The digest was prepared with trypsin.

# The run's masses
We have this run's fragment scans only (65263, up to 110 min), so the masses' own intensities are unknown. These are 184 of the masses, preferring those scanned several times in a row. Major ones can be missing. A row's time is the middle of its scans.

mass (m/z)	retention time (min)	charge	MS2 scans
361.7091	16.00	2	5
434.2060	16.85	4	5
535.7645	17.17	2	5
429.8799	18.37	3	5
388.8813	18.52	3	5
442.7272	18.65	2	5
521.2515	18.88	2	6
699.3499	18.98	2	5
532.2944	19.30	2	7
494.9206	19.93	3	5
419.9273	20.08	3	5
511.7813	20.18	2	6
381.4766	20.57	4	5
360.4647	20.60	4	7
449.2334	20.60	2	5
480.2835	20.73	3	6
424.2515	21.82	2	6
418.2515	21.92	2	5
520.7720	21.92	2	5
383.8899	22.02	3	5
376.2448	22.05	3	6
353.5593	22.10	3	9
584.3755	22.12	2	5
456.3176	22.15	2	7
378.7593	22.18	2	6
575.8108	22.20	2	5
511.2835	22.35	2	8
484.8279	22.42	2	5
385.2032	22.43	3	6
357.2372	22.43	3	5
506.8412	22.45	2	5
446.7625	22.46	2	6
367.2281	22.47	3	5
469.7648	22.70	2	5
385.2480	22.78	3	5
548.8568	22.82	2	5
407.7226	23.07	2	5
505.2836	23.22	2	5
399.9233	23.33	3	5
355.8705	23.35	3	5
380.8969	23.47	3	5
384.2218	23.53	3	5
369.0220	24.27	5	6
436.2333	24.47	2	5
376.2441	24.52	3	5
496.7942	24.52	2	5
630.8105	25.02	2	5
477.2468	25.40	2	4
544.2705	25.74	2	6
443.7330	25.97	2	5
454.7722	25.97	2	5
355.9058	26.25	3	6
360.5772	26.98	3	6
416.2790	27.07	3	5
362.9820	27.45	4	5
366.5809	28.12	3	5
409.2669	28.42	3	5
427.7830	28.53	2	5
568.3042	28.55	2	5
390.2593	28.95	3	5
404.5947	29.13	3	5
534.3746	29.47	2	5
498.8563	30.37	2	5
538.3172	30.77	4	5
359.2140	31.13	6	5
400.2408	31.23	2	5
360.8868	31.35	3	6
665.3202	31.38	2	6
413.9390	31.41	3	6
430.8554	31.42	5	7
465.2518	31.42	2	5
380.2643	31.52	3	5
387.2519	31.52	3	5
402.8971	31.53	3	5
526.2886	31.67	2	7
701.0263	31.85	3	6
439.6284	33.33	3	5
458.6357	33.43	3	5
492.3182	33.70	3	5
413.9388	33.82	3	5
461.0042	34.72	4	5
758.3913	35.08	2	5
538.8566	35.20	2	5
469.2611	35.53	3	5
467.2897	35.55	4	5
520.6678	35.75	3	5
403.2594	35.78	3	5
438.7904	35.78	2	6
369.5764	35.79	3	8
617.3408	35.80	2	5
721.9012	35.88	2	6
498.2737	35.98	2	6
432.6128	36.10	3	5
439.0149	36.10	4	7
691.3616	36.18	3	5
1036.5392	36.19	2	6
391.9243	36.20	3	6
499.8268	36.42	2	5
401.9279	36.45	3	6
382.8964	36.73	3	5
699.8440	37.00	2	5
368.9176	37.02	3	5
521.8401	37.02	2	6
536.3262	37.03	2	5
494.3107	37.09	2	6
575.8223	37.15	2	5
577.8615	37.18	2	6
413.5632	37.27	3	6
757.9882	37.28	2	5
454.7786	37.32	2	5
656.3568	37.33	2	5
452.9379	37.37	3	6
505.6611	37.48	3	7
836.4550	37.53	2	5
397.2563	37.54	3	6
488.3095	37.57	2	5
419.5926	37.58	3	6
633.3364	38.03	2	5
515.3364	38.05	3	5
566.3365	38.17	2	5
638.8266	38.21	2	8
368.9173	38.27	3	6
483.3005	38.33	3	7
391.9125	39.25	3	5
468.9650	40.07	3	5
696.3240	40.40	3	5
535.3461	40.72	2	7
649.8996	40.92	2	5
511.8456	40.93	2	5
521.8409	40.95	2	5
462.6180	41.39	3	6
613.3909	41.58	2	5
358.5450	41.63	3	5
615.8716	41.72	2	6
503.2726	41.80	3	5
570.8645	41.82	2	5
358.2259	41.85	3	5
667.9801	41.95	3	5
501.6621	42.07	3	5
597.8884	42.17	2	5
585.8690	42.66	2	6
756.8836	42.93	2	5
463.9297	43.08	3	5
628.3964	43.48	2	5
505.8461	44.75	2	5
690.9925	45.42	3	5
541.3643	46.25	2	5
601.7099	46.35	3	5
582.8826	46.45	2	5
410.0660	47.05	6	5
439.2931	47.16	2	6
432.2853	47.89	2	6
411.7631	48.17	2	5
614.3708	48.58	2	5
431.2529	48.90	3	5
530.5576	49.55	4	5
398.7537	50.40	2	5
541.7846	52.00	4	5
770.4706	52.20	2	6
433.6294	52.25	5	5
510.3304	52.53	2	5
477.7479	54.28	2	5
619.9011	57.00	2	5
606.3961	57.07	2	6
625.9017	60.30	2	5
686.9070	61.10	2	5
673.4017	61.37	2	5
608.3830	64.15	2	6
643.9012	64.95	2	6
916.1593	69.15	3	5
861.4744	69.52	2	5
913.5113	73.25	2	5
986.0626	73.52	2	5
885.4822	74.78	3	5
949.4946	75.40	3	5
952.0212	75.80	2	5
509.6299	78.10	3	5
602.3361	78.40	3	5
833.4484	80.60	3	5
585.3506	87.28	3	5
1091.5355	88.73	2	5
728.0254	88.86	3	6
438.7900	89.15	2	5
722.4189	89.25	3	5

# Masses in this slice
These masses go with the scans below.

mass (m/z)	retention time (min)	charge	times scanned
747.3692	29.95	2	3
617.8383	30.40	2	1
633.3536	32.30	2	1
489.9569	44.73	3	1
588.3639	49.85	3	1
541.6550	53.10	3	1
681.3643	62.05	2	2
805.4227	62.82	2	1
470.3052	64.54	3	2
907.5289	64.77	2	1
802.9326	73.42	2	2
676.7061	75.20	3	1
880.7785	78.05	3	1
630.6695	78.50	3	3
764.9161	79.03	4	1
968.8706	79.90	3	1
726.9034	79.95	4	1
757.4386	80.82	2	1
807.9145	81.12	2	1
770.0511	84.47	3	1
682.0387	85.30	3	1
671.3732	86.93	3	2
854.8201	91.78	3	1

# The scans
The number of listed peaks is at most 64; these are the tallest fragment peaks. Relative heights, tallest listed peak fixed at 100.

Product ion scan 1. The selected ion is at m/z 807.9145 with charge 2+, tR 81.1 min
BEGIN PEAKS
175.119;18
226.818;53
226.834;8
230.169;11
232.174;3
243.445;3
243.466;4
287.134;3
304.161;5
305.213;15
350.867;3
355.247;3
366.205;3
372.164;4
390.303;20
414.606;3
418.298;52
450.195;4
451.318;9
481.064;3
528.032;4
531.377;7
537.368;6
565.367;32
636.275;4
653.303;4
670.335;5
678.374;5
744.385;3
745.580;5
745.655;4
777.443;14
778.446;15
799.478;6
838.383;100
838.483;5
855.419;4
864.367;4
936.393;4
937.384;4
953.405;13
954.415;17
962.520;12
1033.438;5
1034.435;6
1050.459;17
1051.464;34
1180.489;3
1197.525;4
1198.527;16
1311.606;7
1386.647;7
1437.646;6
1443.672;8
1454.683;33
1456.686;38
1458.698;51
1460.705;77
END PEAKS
Explained peaks: 175.12 (y1 +R) | 304.16 (y2 +E) | 653.30 (y4 +WY) | 838.38 (y6 +AN) | 953.41 (y7 +N[Deamidated]) | 1050.46 (y8 +P) | 1197.53 (y9 +F) | 418.30 (b1 +[TMTpro]-L) | 565.37 (b2 +F) | 777.44 (b4 +PN[Deamidated]) | 962.52 (b6 +AN) | 287.13 (y2-17) | 450.20 (y3-17) | 636.28 (y4-17) | 936.39 (y7-17) | 1033.44 (y8-17) | 1180.49 (y9-17) | 390.30 (a1) | 537.37 (a2) | 372.16 (ANW internal) | 305.21 (cleaved tag) | 1034.44 (y8-17 iso1)
Sequences that fit:
1) [TMTpro]-LFPN[Deamidated]ANWYER (0.99)

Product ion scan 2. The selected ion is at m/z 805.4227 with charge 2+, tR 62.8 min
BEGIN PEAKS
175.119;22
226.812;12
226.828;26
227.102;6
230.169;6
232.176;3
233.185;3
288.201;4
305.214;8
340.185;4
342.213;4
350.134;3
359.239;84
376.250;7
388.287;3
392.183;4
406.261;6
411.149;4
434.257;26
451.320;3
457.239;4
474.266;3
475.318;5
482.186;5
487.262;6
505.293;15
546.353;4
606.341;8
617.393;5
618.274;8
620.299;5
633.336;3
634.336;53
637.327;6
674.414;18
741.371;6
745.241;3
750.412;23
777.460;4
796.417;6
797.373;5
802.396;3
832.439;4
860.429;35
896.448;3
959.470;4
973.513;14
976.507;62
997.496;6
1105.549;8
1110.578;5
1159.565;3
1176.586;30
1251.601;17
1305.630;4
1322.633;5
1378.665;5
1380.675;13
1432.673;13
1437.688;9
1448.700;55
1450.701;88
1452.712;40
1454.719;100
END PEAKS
Explained peaks: 175.12 (y1 +R) | 288.20 (y2 +I) | 359.24 (y3 +A) | 474.27 (y4 +N[Deamidated]) | 637.33 (y5 +Y) | 750.41 (y6 +I) | 976.51 (y8 +PE) | 1105.55 (y9 +E) | 1176.59 (y10 +A) | 434.26 (b1 +[TMTpro]-E) | 505.29 (b2 +A) | 634.34 (b3 +E) | 860.43 (b5 +PE) | 973.51 (b6 +I) | 1251.60 (b8 +YN[Deamidated]) | 1322.63 (b9 +A) | 342.21 (y3-17) | 457.24 (y4-17) | 620.30 (y5-17) | 1159.57 (y10-17) | 406.26 (a1) | 606.34 (a3) | 832.44 (a5) | 796.42 (prec-18^2) | 227.10 (EP internal) | 340.19 (PEI internal) | 350.13 (YN[Deamidated]A internal) | 392.18 (IYN[Deamidated] internal) | 618.27 (PEIYN[Deamidated] internal) | 305.21 (cleaved tag)
Sequences that fit:
1) [TMTpro]-EAEPEIYN[Deamidated]AIR (0.99)

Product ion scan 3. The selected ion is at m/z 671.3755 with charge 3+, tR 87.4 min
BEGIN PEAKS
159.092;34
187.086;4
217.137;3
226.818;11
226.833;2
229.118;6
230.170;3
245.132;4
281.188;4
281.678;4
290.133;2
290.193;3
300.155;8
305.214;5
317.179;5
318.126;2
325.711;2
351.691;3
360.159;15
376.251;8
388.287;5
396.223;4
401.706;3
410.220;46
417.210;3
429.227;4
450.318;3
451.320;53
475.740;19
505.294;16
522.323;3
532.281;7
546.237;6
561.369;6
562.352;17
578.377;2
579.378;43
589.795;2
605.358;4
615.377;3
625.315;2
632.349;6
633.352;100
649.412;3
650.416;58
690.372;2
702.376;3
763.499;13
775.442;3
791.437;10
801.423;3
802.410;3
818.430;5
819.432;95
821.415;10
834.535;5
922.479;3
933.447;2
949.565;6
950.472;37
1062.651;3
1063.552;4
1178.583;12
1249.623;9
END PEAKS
Explained peaks: 451.32 (y1 +K[TMTpro]) | 579.38 (y2 +Q) | 290.19 (y2^2) | 650.42 (y3 +A) | 325.71 (y3^2) | 763.50 (y4 +L) | 834.54 (y5 +A) | 949.57 (y6 +D) | 1062.65 (y7 +L) | 376.25 (b1 +[TMTpro]-A) | 505.29 (b2 +E) | 633.35 (b3 +Q) | 819.43 (b4 +W) | 950.47 (b5 +M) | 1063.55 (b6 +L) | 1178.58 (b7 +D) | 1249.62 (b8 +A) | 561.37 (y2-18) | 562.35 (y2-17) | 281.68 (y2-17^2) | 801.42 (b4-18) | 802.41 (b4-17) | 933.45 (b5-17) | 605.36 (a3) | 791.44 (a4) | 922.48 (a5) | 217.14 (ML-28 internal) | 229.12 (LD internal) | 245.13 (ML internal) | 290.13 (WM-28 internal) | 300.16 (LDA internal) | 318.13 (WM internal) | 360.16 (MLD internal) | 546.24 (WMLD internal) | 159.09 (immonium W) | 305.21 (cleaved tag)
Sequences that fit:
1) [TMTpro]-AEQWMLDALAQK[TMTpro] (0.50)
2) [TMTpro]-AEQWMIDALAQK[TMTpro] (0.50)
These differ only by I and L, which have the same mass.

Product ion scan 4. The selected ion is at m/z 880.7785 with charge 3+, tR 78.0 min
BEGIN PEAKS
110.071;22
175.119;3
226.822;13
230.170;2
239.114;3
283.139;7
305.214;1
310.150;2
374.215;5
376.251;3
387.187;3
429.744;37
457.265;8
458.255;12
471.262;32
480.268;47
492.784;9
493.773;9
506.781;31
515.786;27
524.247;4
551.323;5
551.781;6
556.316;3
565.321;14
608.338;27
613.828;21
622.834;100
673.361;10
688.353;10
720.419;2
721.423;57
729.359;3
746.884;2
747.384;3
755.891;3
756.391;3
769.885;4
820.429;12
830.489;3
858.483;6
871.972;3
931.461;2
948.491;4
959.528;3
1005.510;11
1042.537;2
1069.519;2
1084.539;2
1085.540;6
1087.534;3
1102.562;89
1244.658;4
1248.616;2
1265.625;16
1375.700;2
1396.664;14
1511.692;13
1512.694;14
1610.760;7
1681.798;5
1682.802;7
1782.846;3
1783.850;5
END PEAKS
Explained peaks: 175.12 (y1 +R) | 374.22 (y4 +GAA) | 673.36 (y7 +GEI) | 820.43 (y8 +F) | 948.49 (y9 +Q) | 1005.51 (y10 +G) | 1102.56 (y11 +P) | 551.78 (y11^2) | 1265.63 (y12 +Y) | 1396.66 (y13 +M) | 1511.69 (y14 +D) | 1610.76 (y15 +V) | 1681.80 (y16 +A) | 1782.85 (y17 +T) | 376.25 (b1 +[TMTpro]-A) | 608.34 (b3 +TM) | 721.42 (b4 +L) | 858.48 (b5 +H) | 429.74 (b5^2) | 959.53 (b6 +T) | 480.27 (b6^2) | 515.79 (b7^2 +A) | 565.32 (b8^2 +V) | 1244.66 (b9 +D) | 622.83 (b9^2) | 1375.70 (b10 +M) | 688.35 (b10^2) | 769.89 (b11^2 +Y) | 931.46 (y9-17) | 1085.54 (y11-17) | 471.26 (b6-18^2) | 506.78 (b7-18^2) | 556.32 (b8-18^2) | 613.83 (b9-18^2) | 830.49 (a5) | 239.11 (HT internal) | 283.14 (PGQ internal) | 310.15 (HTA internal) | 387.19 (TAVD internal) | 110.07 (immonium H) | 305.21 (cleaved tag) | 1512.69 (y14 iso1) | 1682.80 (y16 iso1) | 1783.85 (y17 iso1)
Sequences that fit:
1) [TMTpro]-ATMLHTAVDMYPGQFGEIGAAR (0.99)

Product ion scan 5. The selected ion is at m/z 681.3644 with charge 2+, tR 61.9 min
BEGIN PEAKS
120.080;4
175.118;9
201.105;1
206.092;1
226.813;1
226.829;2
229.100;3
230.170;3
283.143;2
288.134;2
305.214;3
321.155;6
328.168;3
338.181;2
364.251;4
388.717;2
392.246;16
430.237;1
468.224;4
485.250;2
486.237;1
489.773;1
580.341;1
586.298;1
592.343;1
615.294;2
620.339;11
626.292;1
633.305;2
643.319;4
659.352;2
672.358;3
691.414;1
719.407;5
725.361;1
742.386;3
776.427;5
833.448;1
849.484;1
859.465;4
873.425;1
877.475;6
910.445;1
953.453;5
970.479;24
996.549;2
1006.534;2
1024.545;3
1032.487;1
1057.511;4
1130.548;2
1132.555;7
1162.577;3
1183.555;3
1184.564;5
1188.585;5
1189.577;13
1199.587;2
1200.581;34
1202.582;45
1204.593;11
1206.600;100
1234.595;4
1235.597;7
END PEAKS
Explained peaks: 175.12 (y1 +R) | 338.18 (y2 +Y) | 485.25 (y3 +F) | 586.30 (y4 +T) | 643.32 (y5 +G) | 742.39 (y6 +V) | 873.43 (y7 +M) | 970.48 (y8 +P) | 392.25 (b1 +[TMTpro]-S) | 620.34 (b3 +PM) | 719.41 (b4 +V) | 776.43 (b5 +G) | 877.48 (b6 +T) | 1024.55 (b7 +F) | 321.16 (y2-17) | 468.22 (y3-17) | 626.29 (y5-17) | 725.36 (y6-17) | 953.45 (y8-17) | 859.47 (b6-18) | 1006.53 (b7-18) | 364.25 (a1) | 592.34 (a3) | 691.41 (a4) | 849.48 (a6) | 996.55 (a7) | 672.36 (prec-18^2) | 328.17 (PMV internal) | 486.24 (PMVGT internal) | 633.31 (PMVGTF internal) | 120.08 (immonium F) | 305.21 (cleaved tag)
Sequences that fit:
1) [TMTpro]-SPMVGTFYR (0.99)

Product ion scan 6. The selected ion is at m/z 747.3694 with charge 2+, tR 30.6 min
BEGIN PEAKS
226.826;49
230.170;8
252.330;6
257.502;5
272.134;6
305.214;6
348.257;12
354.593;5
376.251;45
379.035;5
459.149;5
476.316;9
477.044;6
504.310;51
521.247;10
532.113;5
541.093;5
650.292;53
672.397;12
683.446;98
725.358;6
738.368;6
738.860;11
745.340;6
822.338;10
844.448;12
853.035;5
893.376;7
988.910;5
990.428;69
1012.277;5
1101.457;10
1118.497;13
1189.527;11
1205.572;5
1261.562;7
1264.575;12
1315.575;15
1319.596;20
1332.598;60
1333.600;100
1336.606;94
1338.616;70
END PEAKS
Explained peaks: 521.25 (y4) | 650.29 (y5 +E) | 822.34 (y7 +GN[Deamidated]) | 893.38 (y8 +A) | 990.43 (y9 +P) | 1118.50 (y10 +Q) | 376.25 (b1 +[TMTpro]-A) | 504.31 (b2 +Q) | 672.40 (b4 +PA) | 844.45 (b6 +GN[Deamidated]) | 1205.57 (b9 +ETM) | 272.13 (y2-17) | 1101.46 (y10-17) | 348.26 (a1) | 476.32 (a2) | 738.37 (prec-18^2) | 738.86 (prec-17^2) | 305.21 (cleaved tag)
Sequences that fit:
1) [TMTpro]-AQPAGN[Deamidated]ETMNR (0.99)

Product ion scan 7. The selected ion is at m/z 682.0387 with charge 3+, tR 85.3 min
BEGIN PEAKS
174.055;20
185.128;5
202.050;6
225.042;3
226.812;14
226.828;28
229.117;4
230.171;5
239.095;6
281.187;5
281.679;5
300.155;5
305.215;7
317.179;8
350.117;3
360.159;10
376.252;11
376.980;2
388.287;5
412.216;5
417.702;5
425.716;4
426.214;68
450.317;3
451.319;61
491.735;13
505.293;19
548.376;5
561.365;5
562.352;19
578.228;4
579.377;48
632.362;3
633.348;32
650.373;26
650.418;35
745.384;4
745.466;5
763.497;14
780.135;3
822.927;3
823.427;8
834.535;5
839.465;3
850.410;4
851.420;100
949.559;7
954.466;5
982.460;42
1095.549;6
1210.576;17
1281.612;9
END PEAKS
Explained peaks: 451.32 (y1 +K[TMTpro]) | 579.38 (y2 +Q) | 650.42 (y3 +A) | 763.50 (y4 +L) | 834.54 (y5 +A) | 949.56 (y6 +D) | 376.25 (b1 +[TMTpro]-A) | 505.29 (b2 +E) | 633.35 (b3 +Q) | 851.42 (b4 +W[Dioxidation]) | 982.46 (b5 +M) | 1095.55 (b6 +L) | 1210.58 (b7 +D) | 1281.61 (b8 +A) | 561.37 (y2-18) | 562.35 (y2-17) | 281.68 (y2-17^2) | 823.43 (a4) | 954.47 (a5) | 185.13 (AL internal) | 229.12 (LD internal) | 300.16 (LDA internal) | 350.12 (W[Dioxidation]M internal) | 360.16 (MLD internal) | 578.23 (W[Dioxidation]MLD internal) | 305.22 (cleaved tag)
Sequences that fit:
1) [TMTpro]-AEQW[Dioxidation]MLDALAQK[TMTpro] (0.65)
2) [TMTpro]-AEQW[Dioxidation]MIDALAQK[TMTpro] (0.25)
These differ only by I and L, which have the same mass.

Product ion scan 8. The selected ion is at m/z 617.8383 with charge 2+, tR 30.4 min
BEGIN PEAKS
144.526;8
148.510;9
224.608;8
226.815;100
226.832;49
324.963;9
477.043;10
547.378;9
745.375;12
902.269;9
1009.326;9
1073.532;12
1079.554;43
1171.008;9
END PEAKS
Explained peaks: no assignments
Sequences that fit: no peptide assigned

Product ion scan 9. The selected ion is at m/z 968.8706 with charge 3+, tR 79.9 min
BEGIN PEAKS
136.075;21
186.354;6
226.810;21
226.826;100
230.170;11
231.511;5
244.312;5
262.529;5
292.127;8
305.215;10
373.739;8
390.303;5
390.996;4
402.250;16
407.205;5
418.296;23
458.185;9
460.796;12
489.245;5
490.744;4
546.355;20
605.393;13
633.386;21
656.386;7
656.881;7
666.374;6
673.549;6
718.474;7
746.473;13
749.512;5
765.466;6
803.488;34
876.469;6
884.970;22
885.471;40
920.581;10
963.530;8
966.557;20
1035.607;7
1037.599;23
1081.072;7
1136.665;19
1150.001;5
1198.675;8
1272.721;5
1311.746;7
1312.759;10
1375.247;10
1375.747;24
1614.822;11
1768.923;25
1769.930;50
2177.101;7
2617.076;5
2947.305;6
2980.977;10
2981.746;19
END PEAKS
Explained peaks: 920.58 (y5) | 460.80 (y5^2) | 1035.61 (y6 +D) | 1198.68 (y7 +Y) | 1311.75 (y8 +I) | 656.39 (y8^2) | 1768.92 (y13) | 884.97 (y13^2) | 418.30 (b1 +[TMTpro]-L) | 546.36 (b2 +Q) | 633.39 (b3 +S) | 746.47 (b4 +L) | 803.49 (b5 +G) | 966.56 (b6 +Y) | 1037.60 (b7 +A) | 1136.67 (b8 +V) | 876.47 (y13-17^2) | 390.30 (a1) | 605.39 (a3) | 718.47 (a4) | 292.13 (GYA internal) | 458.19 (PSTGD internal) | 136.08 (immonium Y) | 305.22 (cleaved tag) | 885.47 (y13^2 iso1) | 1312.76 (y8 iso1) | 1769.93 (y13 iso1)
Sequences that fit:
1) [TMTpro]-LQSLGYAVPSTGDIYDAELK[TMTpro]R (0.99)

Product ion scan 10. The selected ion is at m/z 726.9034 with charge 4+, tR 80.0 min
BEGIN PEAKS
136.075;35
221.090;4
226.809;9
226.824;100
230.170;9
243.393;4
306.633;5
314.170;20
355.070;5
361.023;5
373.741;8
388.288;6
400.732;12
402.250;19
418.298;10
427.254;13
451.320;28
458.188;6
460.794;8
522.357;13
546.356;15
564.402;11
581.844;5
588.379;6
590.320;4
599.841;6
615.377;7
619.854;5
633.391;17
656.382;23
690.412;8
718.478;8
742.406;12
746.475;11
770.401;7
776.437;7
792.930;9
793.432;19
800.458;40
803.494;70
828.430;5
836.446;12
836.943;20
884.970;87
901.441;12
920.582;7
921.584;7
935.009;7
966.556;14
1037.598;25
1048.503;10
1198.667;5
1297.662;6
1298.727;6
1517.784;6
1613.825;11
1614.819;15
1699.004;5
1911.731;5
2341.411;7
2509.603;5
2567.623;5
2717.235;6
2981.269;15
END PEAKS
Same neutral mass as scan 9, at another charge and at about the same time. Recurring here: scan 9's b5, b6, b7, y5, y5^2, y7, y8^2 and y13^2.
Explained peaks: 920.58 (y5) | 460.79 (y5^2) | 1198.67 (y7 +YD) | 599.84 (y7^2) | 656.38 (y8^2 +I) | 742.41 (y10^2 +GD) | 792.93 (y11^2 +T) | 836.45 (y12^2 +S) | 884.97 (y13^2 +P) | 590.32 (y13^3) | 418.30 (b1 +[TMTpro]-L) | 546.36 (b2 +Q) | 633.39 (b3 +S) | 746.48 (b4 +L) | 803.49 (b5 +G) | 966.56 (b6 +Y) | 1037.60 (b7 +A) | 615.38 (b3-18) | 718.48 (a4) | 221.09 (GY internal) | 314.17 (AEL internal) | 458.19 (PSTGD internal) | 136.08 (immonium Y) | 836.94 (y12^2 iso1) | 921.58 (y5 iso1)
Sequences that fit:
1) [TMTpro]-LQSLGYAVPSTGDIYDAELK[TMTpro]R (0.99)

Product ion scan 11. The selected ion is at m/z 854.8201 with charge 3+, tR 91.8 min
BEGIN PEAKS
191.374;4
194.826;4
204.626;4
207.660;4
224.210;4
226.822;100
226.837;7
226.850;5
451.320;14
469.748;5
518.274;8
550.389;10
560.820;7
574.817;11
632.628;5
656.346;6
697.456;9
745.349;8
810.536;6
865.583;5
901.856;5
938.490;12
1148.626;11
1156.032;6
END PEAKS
Explained peaks: 451.32 (y1 +K[TMTpro]) | 550.39 (y2 +V) | 697.46 (y3 +F) | 810.54 (y4 +L) | 938.49 (b6) | 1148.63 (b8 +PI)
Sequences that fit:
1) [TMTpro]-VQAYDGPIYIADAALFVK[TMTpro] (0.90)

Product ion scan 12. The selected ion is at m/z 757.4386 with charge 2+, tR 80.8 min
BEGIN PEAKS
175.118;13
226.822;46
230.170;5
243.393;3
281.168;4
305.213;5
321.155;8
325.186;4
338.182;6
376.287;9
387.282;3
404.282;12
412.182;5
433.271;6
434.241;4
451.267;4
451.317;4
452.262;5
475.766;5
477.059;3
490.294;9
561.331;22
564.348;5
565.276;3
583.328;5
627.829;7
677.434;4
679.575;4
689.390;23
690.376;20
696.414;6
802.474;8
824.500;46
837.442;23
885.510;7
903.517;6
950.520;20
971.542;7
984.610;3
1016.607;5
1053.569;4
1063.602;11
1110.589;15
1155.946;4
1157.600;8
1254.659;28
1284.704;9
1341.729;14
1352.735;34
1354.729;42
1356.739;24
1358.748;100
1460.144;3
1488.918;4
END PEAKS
Explained peaks: 175.12 (y1 +R) | 338.18 (y2 +Y) | 451.27 (y3 +I) | 564.35 (y4 +I) | 677.43 (y5 +I) | 824.50 (y6 +F) | 1053.57 (y8 +ND) | 1110.59 (y9 +G) | 404.28 (b1 +[TMTpro]-V) | 690.38 (b4 +GND) | 837.44 (b5 +F) | 950.52 (b6 +I) | 1063.60 (b7 +I) | 321.16 (y2-17) | 434.24 (y3-17) | 376.29 (a1) | 305.21 (cleaved tag)
Sequences that fit:
1) [TMTpro]-VGNDFIIIYR (0.99)
Probable second peptide in the scan: [TMTpro]-QGAQLTLPGEQFLTHAVR, 3+, precursor 757.42. Ions: 490.29 (b2) | 561.33 (b3) | 583.33 (y5) | 689.39 (b4) | 696.41 (y6) | 802.47 (b5) | 903.52 (b6) | 971.54 (y8) | 1016.61 (b7) | 1157.60 (y10) | 1254.66 (y11)

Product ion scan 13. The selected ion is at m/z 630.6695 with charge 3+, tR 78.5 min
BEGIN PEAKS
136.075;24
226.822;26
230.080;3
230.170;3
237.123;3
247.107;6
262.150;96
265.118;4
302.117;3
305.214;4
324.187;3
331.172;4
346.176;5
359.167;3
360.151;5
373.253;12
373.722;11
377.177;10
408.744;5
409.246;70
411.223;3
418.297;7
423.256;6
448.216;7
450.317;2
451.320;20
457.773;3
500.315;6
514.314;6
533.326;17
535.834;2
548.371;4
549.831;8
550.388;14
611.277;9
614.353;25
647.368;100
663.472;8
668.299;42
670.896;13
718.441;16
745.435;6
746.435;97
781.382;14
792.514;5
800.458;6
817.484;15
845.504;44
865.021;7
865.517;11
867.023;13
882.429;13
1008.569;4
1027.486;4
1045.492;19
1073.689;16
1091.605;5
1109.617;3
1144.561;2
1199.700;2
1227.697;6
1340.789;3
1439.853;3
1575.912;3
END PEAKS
Explained peaks: no assignments
Sequences that fit: unknown
Several fragments fit a peptide of similar m/z: [TMTpro]-RLQDPLAELVK[TMTpro], 3+, precursor 630.73. Ions: 451.32 (y1) | 550.39 (y2) | 663.47 (y3) | 792.51 (y4) | 817.48 (b4) | 1073.69 (y7) | 1227.70 (b8) | 1340.79 (b9) | 1439.85 (b10)

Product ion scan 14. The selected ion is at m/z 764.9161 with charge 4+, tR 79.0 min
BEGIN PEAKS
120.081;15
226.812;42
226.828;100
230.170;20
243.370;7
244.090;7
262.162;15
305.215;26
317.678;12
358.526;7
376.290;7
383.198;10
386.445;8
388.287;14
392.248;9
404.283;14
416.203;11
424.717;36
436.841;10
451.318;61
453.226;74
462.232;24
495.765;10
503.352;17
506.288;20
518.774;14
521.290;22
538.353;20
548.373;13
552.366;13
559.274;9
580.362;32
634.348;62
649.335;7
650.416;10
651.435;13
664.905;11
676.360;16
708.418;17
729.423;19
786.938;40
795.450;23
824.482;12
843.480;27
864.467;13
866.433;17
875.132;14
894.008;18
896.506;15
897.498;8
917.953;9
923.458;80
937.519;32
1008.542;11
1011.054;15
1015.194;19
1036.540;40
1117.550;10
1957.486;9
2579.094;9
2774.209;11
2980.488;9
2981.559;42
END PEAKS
Explained peaks: 451.32 (y1 +K[TMTpro]) | 580.36 (y2 +E) | 708.42 (y3 +Q) | 795.45 (y4 +S) | 896.51 (y5 +T) | 664.91 (y6^2 +K[TMTpro]) | 729.42 (y7^2 +E) | 786.94 (y8^2 +D) | 843.48 (y9^2 +I) | 894.01 (y10^2 +T) | 937.52 (y11^2 +S) | 1011.05 (y12^2 +F) | 392.25 (b1 +[TMTpro]-S) | 506.29 (b2 +N) | 634.35 (b3 +Q) | 866.43 (b5 +MT) | 923.46 (b6 +G) | 1036.54 (b7 +L) | 1008.54 (a7) | 120.08 (immonium F) | 305.22 (cleaved tag)
Sequences that fit:
1) [TMTpro]-SNQMTGLFSTIDEK[TMTpro]TSQEK[TMTpro] (0.99)

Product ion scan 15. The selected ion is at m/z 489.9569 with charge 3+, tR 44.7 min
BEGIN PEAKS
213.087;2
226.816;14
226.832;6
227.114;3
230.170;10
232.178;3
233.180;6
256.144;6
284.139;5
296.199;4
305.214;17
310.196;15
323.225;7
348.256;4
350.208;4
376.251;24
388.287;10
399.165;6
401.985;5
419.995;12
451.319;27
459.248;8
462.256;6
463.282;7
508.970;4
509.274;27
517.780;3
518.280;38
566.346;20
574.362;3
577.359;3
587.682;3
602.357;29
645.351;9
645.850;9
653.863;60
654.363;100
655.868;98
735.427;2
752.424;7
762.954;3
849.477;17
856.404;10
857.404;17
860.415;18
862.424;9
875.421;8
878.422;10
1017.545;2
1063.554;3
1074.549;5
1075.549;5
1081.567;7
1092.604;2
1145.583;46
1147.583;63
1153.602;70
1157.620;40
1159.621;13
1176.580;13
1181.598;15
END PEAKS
Explained peaks: 451.32 (y1 +K[TMTpro]) | 566.35 (y2 +D) | 752.42 (y3 +W) | 849.48 (y4 +P) | 1092.60 (y6 +SR) | 376.25 (b1 +[TMTpro]-A) | 463.28 (b2 +S) | 310.20 (b3^2 +R) | 1017.55 (b6 +PWD) | 509.27 (b6^2) | 602.36 (b3-17) | 350.21 (b4-17^2) | 348.26 (a1) | 305.21 (cleaved tag)
Sequences that fit:
1) [TMTpro]-ASRPWDK[TMTpro] (0.99)

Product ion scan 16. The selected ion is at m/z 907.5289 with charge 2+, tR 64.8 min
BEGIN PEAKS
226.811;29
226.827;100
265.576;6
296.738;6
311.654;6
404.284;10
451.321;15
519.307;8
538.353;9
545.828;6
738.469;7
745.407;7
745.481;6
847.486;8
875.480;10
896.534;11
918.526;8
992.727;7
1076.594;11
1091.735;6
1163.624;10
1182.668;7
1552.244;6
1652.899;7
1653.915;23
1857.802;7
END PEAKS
Explained peaks: 451.32 (y1 +K[TMTpro]) | 538.35 (y2 +S) | 738.47 (y4 +SL) | 896.53 (y6 +SA) | 1182.67 (y9 +SQA) | 404.28 (b1 +[TMTpro]-V) | 519.31 (b2 +D) | 847.49 (b5 +LSQ) | 918.53 (b6 +A) | 1076.59 (b8 +SA) | 1163.62 (b9 +S)
Sequences that fit:
1) [TMTpro]-VDLSQASASLSK[TMTpro] (0.99)

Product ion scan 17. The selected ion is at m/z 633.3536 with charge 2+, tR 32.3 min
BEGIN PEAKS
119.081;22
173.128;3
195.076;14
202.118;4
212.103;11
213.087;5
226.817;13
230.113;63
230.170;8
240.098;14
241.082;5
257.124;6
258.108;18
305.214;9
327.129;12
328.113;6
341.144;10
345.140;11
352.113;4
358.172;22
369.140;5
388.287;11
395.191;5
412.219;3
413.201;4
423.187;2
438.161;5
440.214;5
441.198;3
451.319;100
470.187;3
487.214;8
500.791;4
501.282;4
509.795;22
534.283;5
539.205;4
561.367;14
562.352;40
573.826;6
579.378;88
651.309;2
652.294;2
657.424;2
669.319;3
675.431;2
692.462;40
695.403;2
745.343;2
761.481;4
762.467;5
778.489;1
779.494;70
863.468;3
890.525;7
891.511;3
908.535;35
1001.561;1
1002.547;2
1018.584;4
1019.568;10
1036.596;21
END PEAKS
Explained peaks: 451.32 (y1 +K[TMTpro]) | 579.38 (y2 +Q) | 692.46 (y3 +L) | 779.49 (y4 +S) | 908.54 (y5 +E) | 1036.60 (y6 +Q) | 230.11 (b2 +TQ) | 358.17 (b3 +Q) | 487.21 (b4 +E) | 561.37 (y2-18) | 562.35 (y2-17) | 675.43 (y3-17) | 761.48 (y4-18) | 762.47 (y4-17) | 890.53 (y5-18) | 891.51 (y5-17) | 1018.58 (y6-18) | 1019.57 (y6-17) | 509.80 (y6-18^2) | 573.83 (y7-18^2) | 212.10 (b2-18) | 213.09 (b2-17) | 341.14 (b3-17) | 470.19 (b4-17) | 669.32 (b6-18) | 202.12 (a2) | 240.10 (QE-18 internal) | 257.12 (QQ internal) | 258.11 (QE internal) | 327.13 (QES-18 internal) | 345.14 (QES internal) | 305.21 (cleaved tag)
Sequences that fit:
1) TQQESLQK[TMTpro] (0.99)

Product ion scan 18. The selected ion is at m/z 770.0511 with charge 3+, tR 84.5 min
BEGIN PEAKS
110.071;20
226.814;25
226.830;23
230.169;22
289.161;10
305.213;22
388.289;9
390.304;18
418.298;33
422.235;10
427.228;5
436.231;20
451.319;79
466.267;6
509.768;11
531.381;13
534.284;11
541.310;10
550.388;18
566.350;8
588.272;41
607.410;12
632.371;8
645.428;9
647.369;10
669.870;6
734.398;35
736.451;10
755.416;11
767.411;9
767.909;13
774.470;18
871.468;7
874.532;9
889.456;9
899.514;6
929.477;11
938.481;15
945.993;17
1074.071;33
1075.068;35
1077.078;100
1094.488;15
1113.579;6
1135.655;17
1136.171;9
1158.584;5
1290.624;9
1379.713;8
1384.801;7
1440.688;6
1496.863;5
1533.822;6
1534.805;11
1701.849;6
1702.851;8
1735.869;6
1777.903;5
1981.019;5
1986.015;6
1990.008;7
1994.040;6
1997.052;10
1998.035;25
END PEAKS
Explained peaks: 289.16 (y2 +NR) | 588.27 (y5 +PSD) | 1094.49 (y9) | 1290.62 (y11 +PV) | 534.28 (b2 +[TMTpro]-ND) | 647.37 (b3 +L) | 734.40 (b4 +S) | 871.47 (b5 +H) | 436.23 (b5^2) | 509.77 (b6^2 +F) | 427.23 (b5-18^2) | 1702.85 (b12-18) | 110.07 (immonium H) | 305.21 (cleaved tag)
Sequences that fit:
1) [TMTpro]-NDLSHFPVPFFDPSDNR (0.95)

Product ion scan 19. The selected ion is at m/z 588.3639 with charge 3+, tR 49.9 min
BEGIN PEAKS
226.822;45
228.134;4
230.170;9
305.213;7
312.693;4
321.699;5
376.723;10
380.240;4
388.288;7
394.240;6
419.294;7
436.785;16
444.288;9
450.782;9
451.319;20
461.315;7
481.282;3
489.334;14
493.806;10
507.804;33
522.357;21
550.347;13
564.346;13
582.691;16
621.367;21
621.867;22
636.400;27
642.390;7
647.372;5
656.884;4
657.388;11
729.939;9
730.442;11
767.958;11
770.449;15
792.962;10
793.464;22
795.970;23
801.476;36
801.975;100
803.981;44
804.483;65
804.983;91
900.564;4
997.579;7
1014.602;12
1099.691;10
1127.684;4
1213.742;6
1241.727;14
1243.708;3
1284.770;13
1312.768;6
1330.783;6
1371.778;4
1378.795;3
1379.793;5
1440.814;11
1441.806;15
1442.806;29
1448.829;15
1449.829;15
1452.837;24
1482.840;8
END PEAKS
Explained peaks: 451.32 (y1 +K[TMTpro]) | 522.36 (y2 +A) | 636.40 (y3 +N) | 461.32 (b1 +[TMTpro]-R) | 394.24 (b4^2 +PTQ) | 900.56 (b5 +L) | 450.78 (b5^2) | 1014.60 (b6 +N) | 507.80 (b6^2) | 1127.68 (b7 +L) | 564.35 (b7^2) | 1241.73 (b8 +N) | 621.37 (b8^2) | 1312.77 (b9 +A) | 656.88 (b9^2) | 1284.77 (y9-18) | 642.39 (b3-17) | 321.70 (b3-17^2) | 770.45 (b4-17) | 997.58 (b6-17) | 1099.69 (a7) | 582.69 (prec-17^3) | 305.21 (cleaved tag) | 621.87 (b8^2 iso1)
Sequences that fit:
1) [TMTpro]-RPTQLNLNAK[TMTpro] (0.99)

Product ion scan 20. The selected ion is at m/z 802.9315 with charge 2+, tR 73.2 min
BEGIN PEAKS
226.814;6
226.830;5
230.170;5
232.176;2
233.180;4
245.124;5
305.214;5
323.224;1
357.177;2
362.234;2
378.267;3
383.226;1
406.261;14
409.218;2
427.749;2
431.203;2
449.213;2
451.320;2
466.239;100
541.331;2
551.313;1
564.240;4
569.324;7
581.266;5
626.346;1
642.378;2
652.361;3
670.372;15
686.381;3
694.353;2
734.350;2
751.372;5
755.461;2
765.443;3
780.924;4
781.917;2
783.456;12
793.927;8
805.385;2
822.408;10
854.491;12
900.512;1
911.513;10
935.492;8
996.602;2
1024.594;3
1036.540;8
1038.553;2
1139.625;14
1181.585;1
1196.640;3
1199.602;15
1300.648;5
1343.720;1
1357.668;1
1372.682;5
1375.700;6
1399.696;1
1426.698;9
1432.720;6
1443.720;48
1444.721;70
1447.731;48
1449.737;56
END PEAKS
Explained peaks: 409.22 (y3 +FSR) | 466.24 (y4 +G) | 581.27 (y5 +D) | 694.35 (y6 +L) | 751.37 (y7 +G) | 822.41 (y8 +A) | 935.49 (y9 +I) | 1036.54 (y10 +T) | 1199.60 (y11 +Y) | 406.26 (b1 +[TMTpro]-T) | 569.32 (b2 +Y) | 670.37 (b3 +T) | 783.46 (b4 +I) | 854.49 (b5 +A) | 911.51 (b6 +G) | 1024.59 (b7 +L) | 1139.63 (b8 +D) | 1196.64 (b9 +G) | 1343.72 (b10 +F) | 245.12 (y2-17) | 449.21 (y4-17) | 564.24 (y5-17) | 734.35 (y7-17) | 805.39 (y8-17) | 1181.59 (y11-18) | 551.31 (b2-18) | 652.36 (b3-18) | 765.44 (b4-18) | 378.27 (a1) | 541.33 (a2) | 642.38 (a3) | 755.46 (a4) | 996.60 (a7) | 793.93 (prec-18^2) | 357.18 (AGLD internal) | 305.21 (cleaved tag)
Sequences that fit:
1) [TMTpro]-TYTIAGLDGFSR (0.99)

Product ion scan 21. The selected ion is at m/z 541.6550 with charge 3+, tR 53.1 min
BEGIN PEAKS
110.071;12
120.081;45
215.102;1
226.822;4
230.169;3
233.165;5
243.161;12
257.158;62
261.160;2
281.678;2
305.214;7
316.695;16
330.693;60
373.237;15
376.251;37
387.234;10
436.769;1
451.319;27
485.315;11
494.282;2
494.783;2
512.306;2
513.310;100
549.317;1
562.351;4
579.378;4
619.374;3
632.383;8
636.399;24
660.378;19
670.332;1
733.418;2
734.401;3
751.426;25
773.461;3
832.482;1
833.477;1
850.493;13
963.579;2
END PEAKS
Explained peaks: 451.32 (y1 +K[TMTpro]) | 579.38 (y2 +Q) | 636.40 (y3 +G) | 751.43 (y4 +D) | 850.49 (y5 +V) | 963.58 (y6 +I) | 376.25 (b1 +[TMTpro]-A) | 513.31 (b2 +H) | 257.16 (b2^2) | 660.38 (b3 +F) | 330.69 (b3^2) | 773.46 (b4 +I) | 387.23 (b4^2) | 436.77 (b5^2 +V) | 494.28 (b6^2 +D) | 562.35 (y2-17) | 281.68 (y2-17^2) | 619.37 (y3-17) | 733.42 (y4-18) | 734.40 (y4-17) | 832.48 (y5-18) | 485.32 (a2) | 632.38 (a3) | 215.10 (VD internal) | 233.17 (FI-28 internal) | 261.16 (FI internal) | 110.07 (immonium H) | 120.08 (immonium F) | 305.21 (cleaved tag) | 494.78 (b6^2 iso1)
Sequences that fit:
1) [TMTpro]-AHFIVDGQK[TMTpro] (0.99)

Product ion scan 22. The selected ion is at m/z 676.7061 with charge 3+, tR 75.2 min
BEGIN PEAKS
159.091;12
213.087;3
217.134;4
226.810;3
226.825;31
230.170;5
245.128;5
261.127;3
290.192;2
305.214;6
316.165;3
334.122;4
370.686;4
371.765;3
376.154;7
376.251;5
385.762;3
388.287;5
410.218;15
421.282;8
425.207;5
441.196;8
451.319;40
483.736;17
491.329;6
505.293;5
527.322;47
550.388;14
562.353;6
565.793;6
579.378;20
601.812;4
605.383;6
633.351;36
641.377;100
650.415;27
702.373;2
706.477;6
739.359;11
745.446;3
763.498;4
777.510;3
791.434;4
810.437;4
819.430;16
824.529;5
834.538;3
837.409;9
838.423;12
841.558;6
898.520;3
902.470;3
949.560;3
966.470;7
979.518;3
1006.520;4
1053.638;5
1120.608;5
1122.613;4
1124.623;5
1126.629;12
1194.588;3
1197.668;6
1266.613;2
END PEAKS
Explained peaks: 451.32 (y1 +K[TMTpro]) | 579.38 (y2 +Q) | 290.19 (y2^2) | 650.42 (y3 +A) | 763.50 (y4 +L) | 834.54 (y5 +A) | 949.56 (y6 +D) | 376.25 (b1 +[TMTpro]-A) | 505.29 (b2 +E) | 633.35 (b3 +Q) | 819.43 (b4 +W) | 966.47 (b5 +M[Oxidation]) | 562.35 (y2-17) | 902.47 (b5-64) | 791.43 (a4) | 376.15 (M[Oxidation]LD internal) | 159.09 (immonium W) | 305.21 (cleaved tag)
Sequences that fit:
1) [TMTpro]-AEQWM[Oxidation]LDALAQK[TMTpro] (0.50)
2) [TMTpro]-AEQWM[Oxidation]IDALAQK[TMTpro] (0.50)
These differ only by I and L, which have the same mass.
Probable second peptide in the scan: [TMTpro]-ASM[Oxidation]EVPAPFAGVVK[TMTpro], 3+, precursor 676.39. Ions: 550.39 (y2) | 706.48 (y4) | 739.36 (b4) | 777.51 (y5) | 838.42 (b5) | 1006.52 (b7)

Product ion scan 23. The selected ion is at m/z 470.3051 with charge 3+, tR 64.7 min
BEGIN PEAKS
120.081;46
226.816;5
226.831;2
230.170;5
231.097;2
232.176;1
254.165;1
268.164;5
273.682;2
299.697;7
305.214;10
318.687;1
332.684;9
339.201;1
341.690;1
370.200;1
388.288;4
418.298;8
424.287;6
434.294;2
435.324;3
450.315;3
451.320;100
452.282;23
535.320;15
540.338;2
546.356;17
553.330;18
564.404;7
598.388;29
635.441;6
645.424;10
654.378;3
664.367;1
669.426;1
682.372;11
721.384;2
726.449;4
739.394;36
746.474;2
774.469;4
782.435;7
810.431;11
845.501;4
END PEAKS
Explained peaks: 451.32 (y1 +K[TMTpro]) | 564.40 (y2 +I) | 635.44 (y3 +A) | 418.30 (b1 +[TMTpro]-L) | 546.36 (b2 +Q) | 645.42 (b3 +V) | 774.47 (b4 +E) | 845.50 (b5 +A) | 434.29 (y1-17) | 746.47 (y4-18) | 305.21 (cleaved tag)
Sequences that fit:
1) [TMTpro]-LQVEAIK[TMTpro] (0.99)
Probable second peptide in the scan: [TMTpro]-FTEGAFK[TMTpro], 3+, precursor 469.94. Ions: 553.33 (b2) | 598.39 (y2) | 669.43 (y3) | 682.37 (b3) | 726.45 (y4) | 739.39 (b4) | 810.43 (b5)

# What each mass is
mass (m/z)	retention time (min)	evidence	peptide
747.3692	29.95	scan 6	[TMTpro]-AQPAGN[Deamidated]ETMNR
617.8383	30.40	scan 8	unknown
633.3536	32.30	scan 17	TQQESLQK[TMTpro]
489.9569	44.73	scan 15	[TMTpro]-ASRPWDK[TMTpro]
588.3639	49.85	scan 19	[TMTpro]-RPTQLNLNAK[TMTpro]
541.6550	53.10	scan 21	[TMTpro]-AHFIVDGQK[TMTpro]
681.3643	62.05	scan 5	[TMTpro]-SPMVGTFYR
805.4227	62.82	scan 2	[TMTpro]-EAEPEIYN[Deamidated]AIR
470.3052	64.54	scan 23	[TMTpro]-LQVEAIK[TMTpro]
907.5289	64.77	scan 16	[TMTpro]-VDLSQASASLSK[TMTpro]
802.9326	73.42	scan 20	[TMTpro]-TYTIAGLDGFSR
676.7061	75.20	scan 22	[TMTpro]-AEQWM[Oxidation]LDALAQK[TMTpro] (I or L uncertain)
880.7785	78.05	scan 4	[TMTpro]-ATMLHTAVDMYPGQFGEIGAAR
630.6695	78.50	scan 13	unknown
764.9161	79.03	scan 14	[TMTpro]-SNQMTGLFSTIDEK[TMTpro]TSQEK[TMTpro]
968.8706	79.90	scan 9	[TMTpro]-LQSLGYAVPSTGDIYDAELK[TMTpro]R
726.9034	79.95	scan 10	[TMTpro]-LQSLGYAVPSTGDIYDAELK[TMTpro]R
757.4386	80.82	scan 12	[TMTpro]-VGNDFIIIYR
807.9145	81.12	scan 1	[TMTpro]-LFPN[Deamidated]ANWYER
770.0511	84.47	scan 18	[TMTpro]-NDLSHFPVPFFDPSDNR
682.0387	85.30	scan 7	[TMTpro]-AEQW[Dioxidation]MLDALAQK[TMTpro] (I or L uncertain)
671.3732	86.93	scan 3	[TMTpro]-AEQWMLDALAQK[TMTpro] (I or L uncertain)
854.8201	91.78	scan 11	[TMTpro]-VQAYDGPIYIADAALFVK[TMTpro]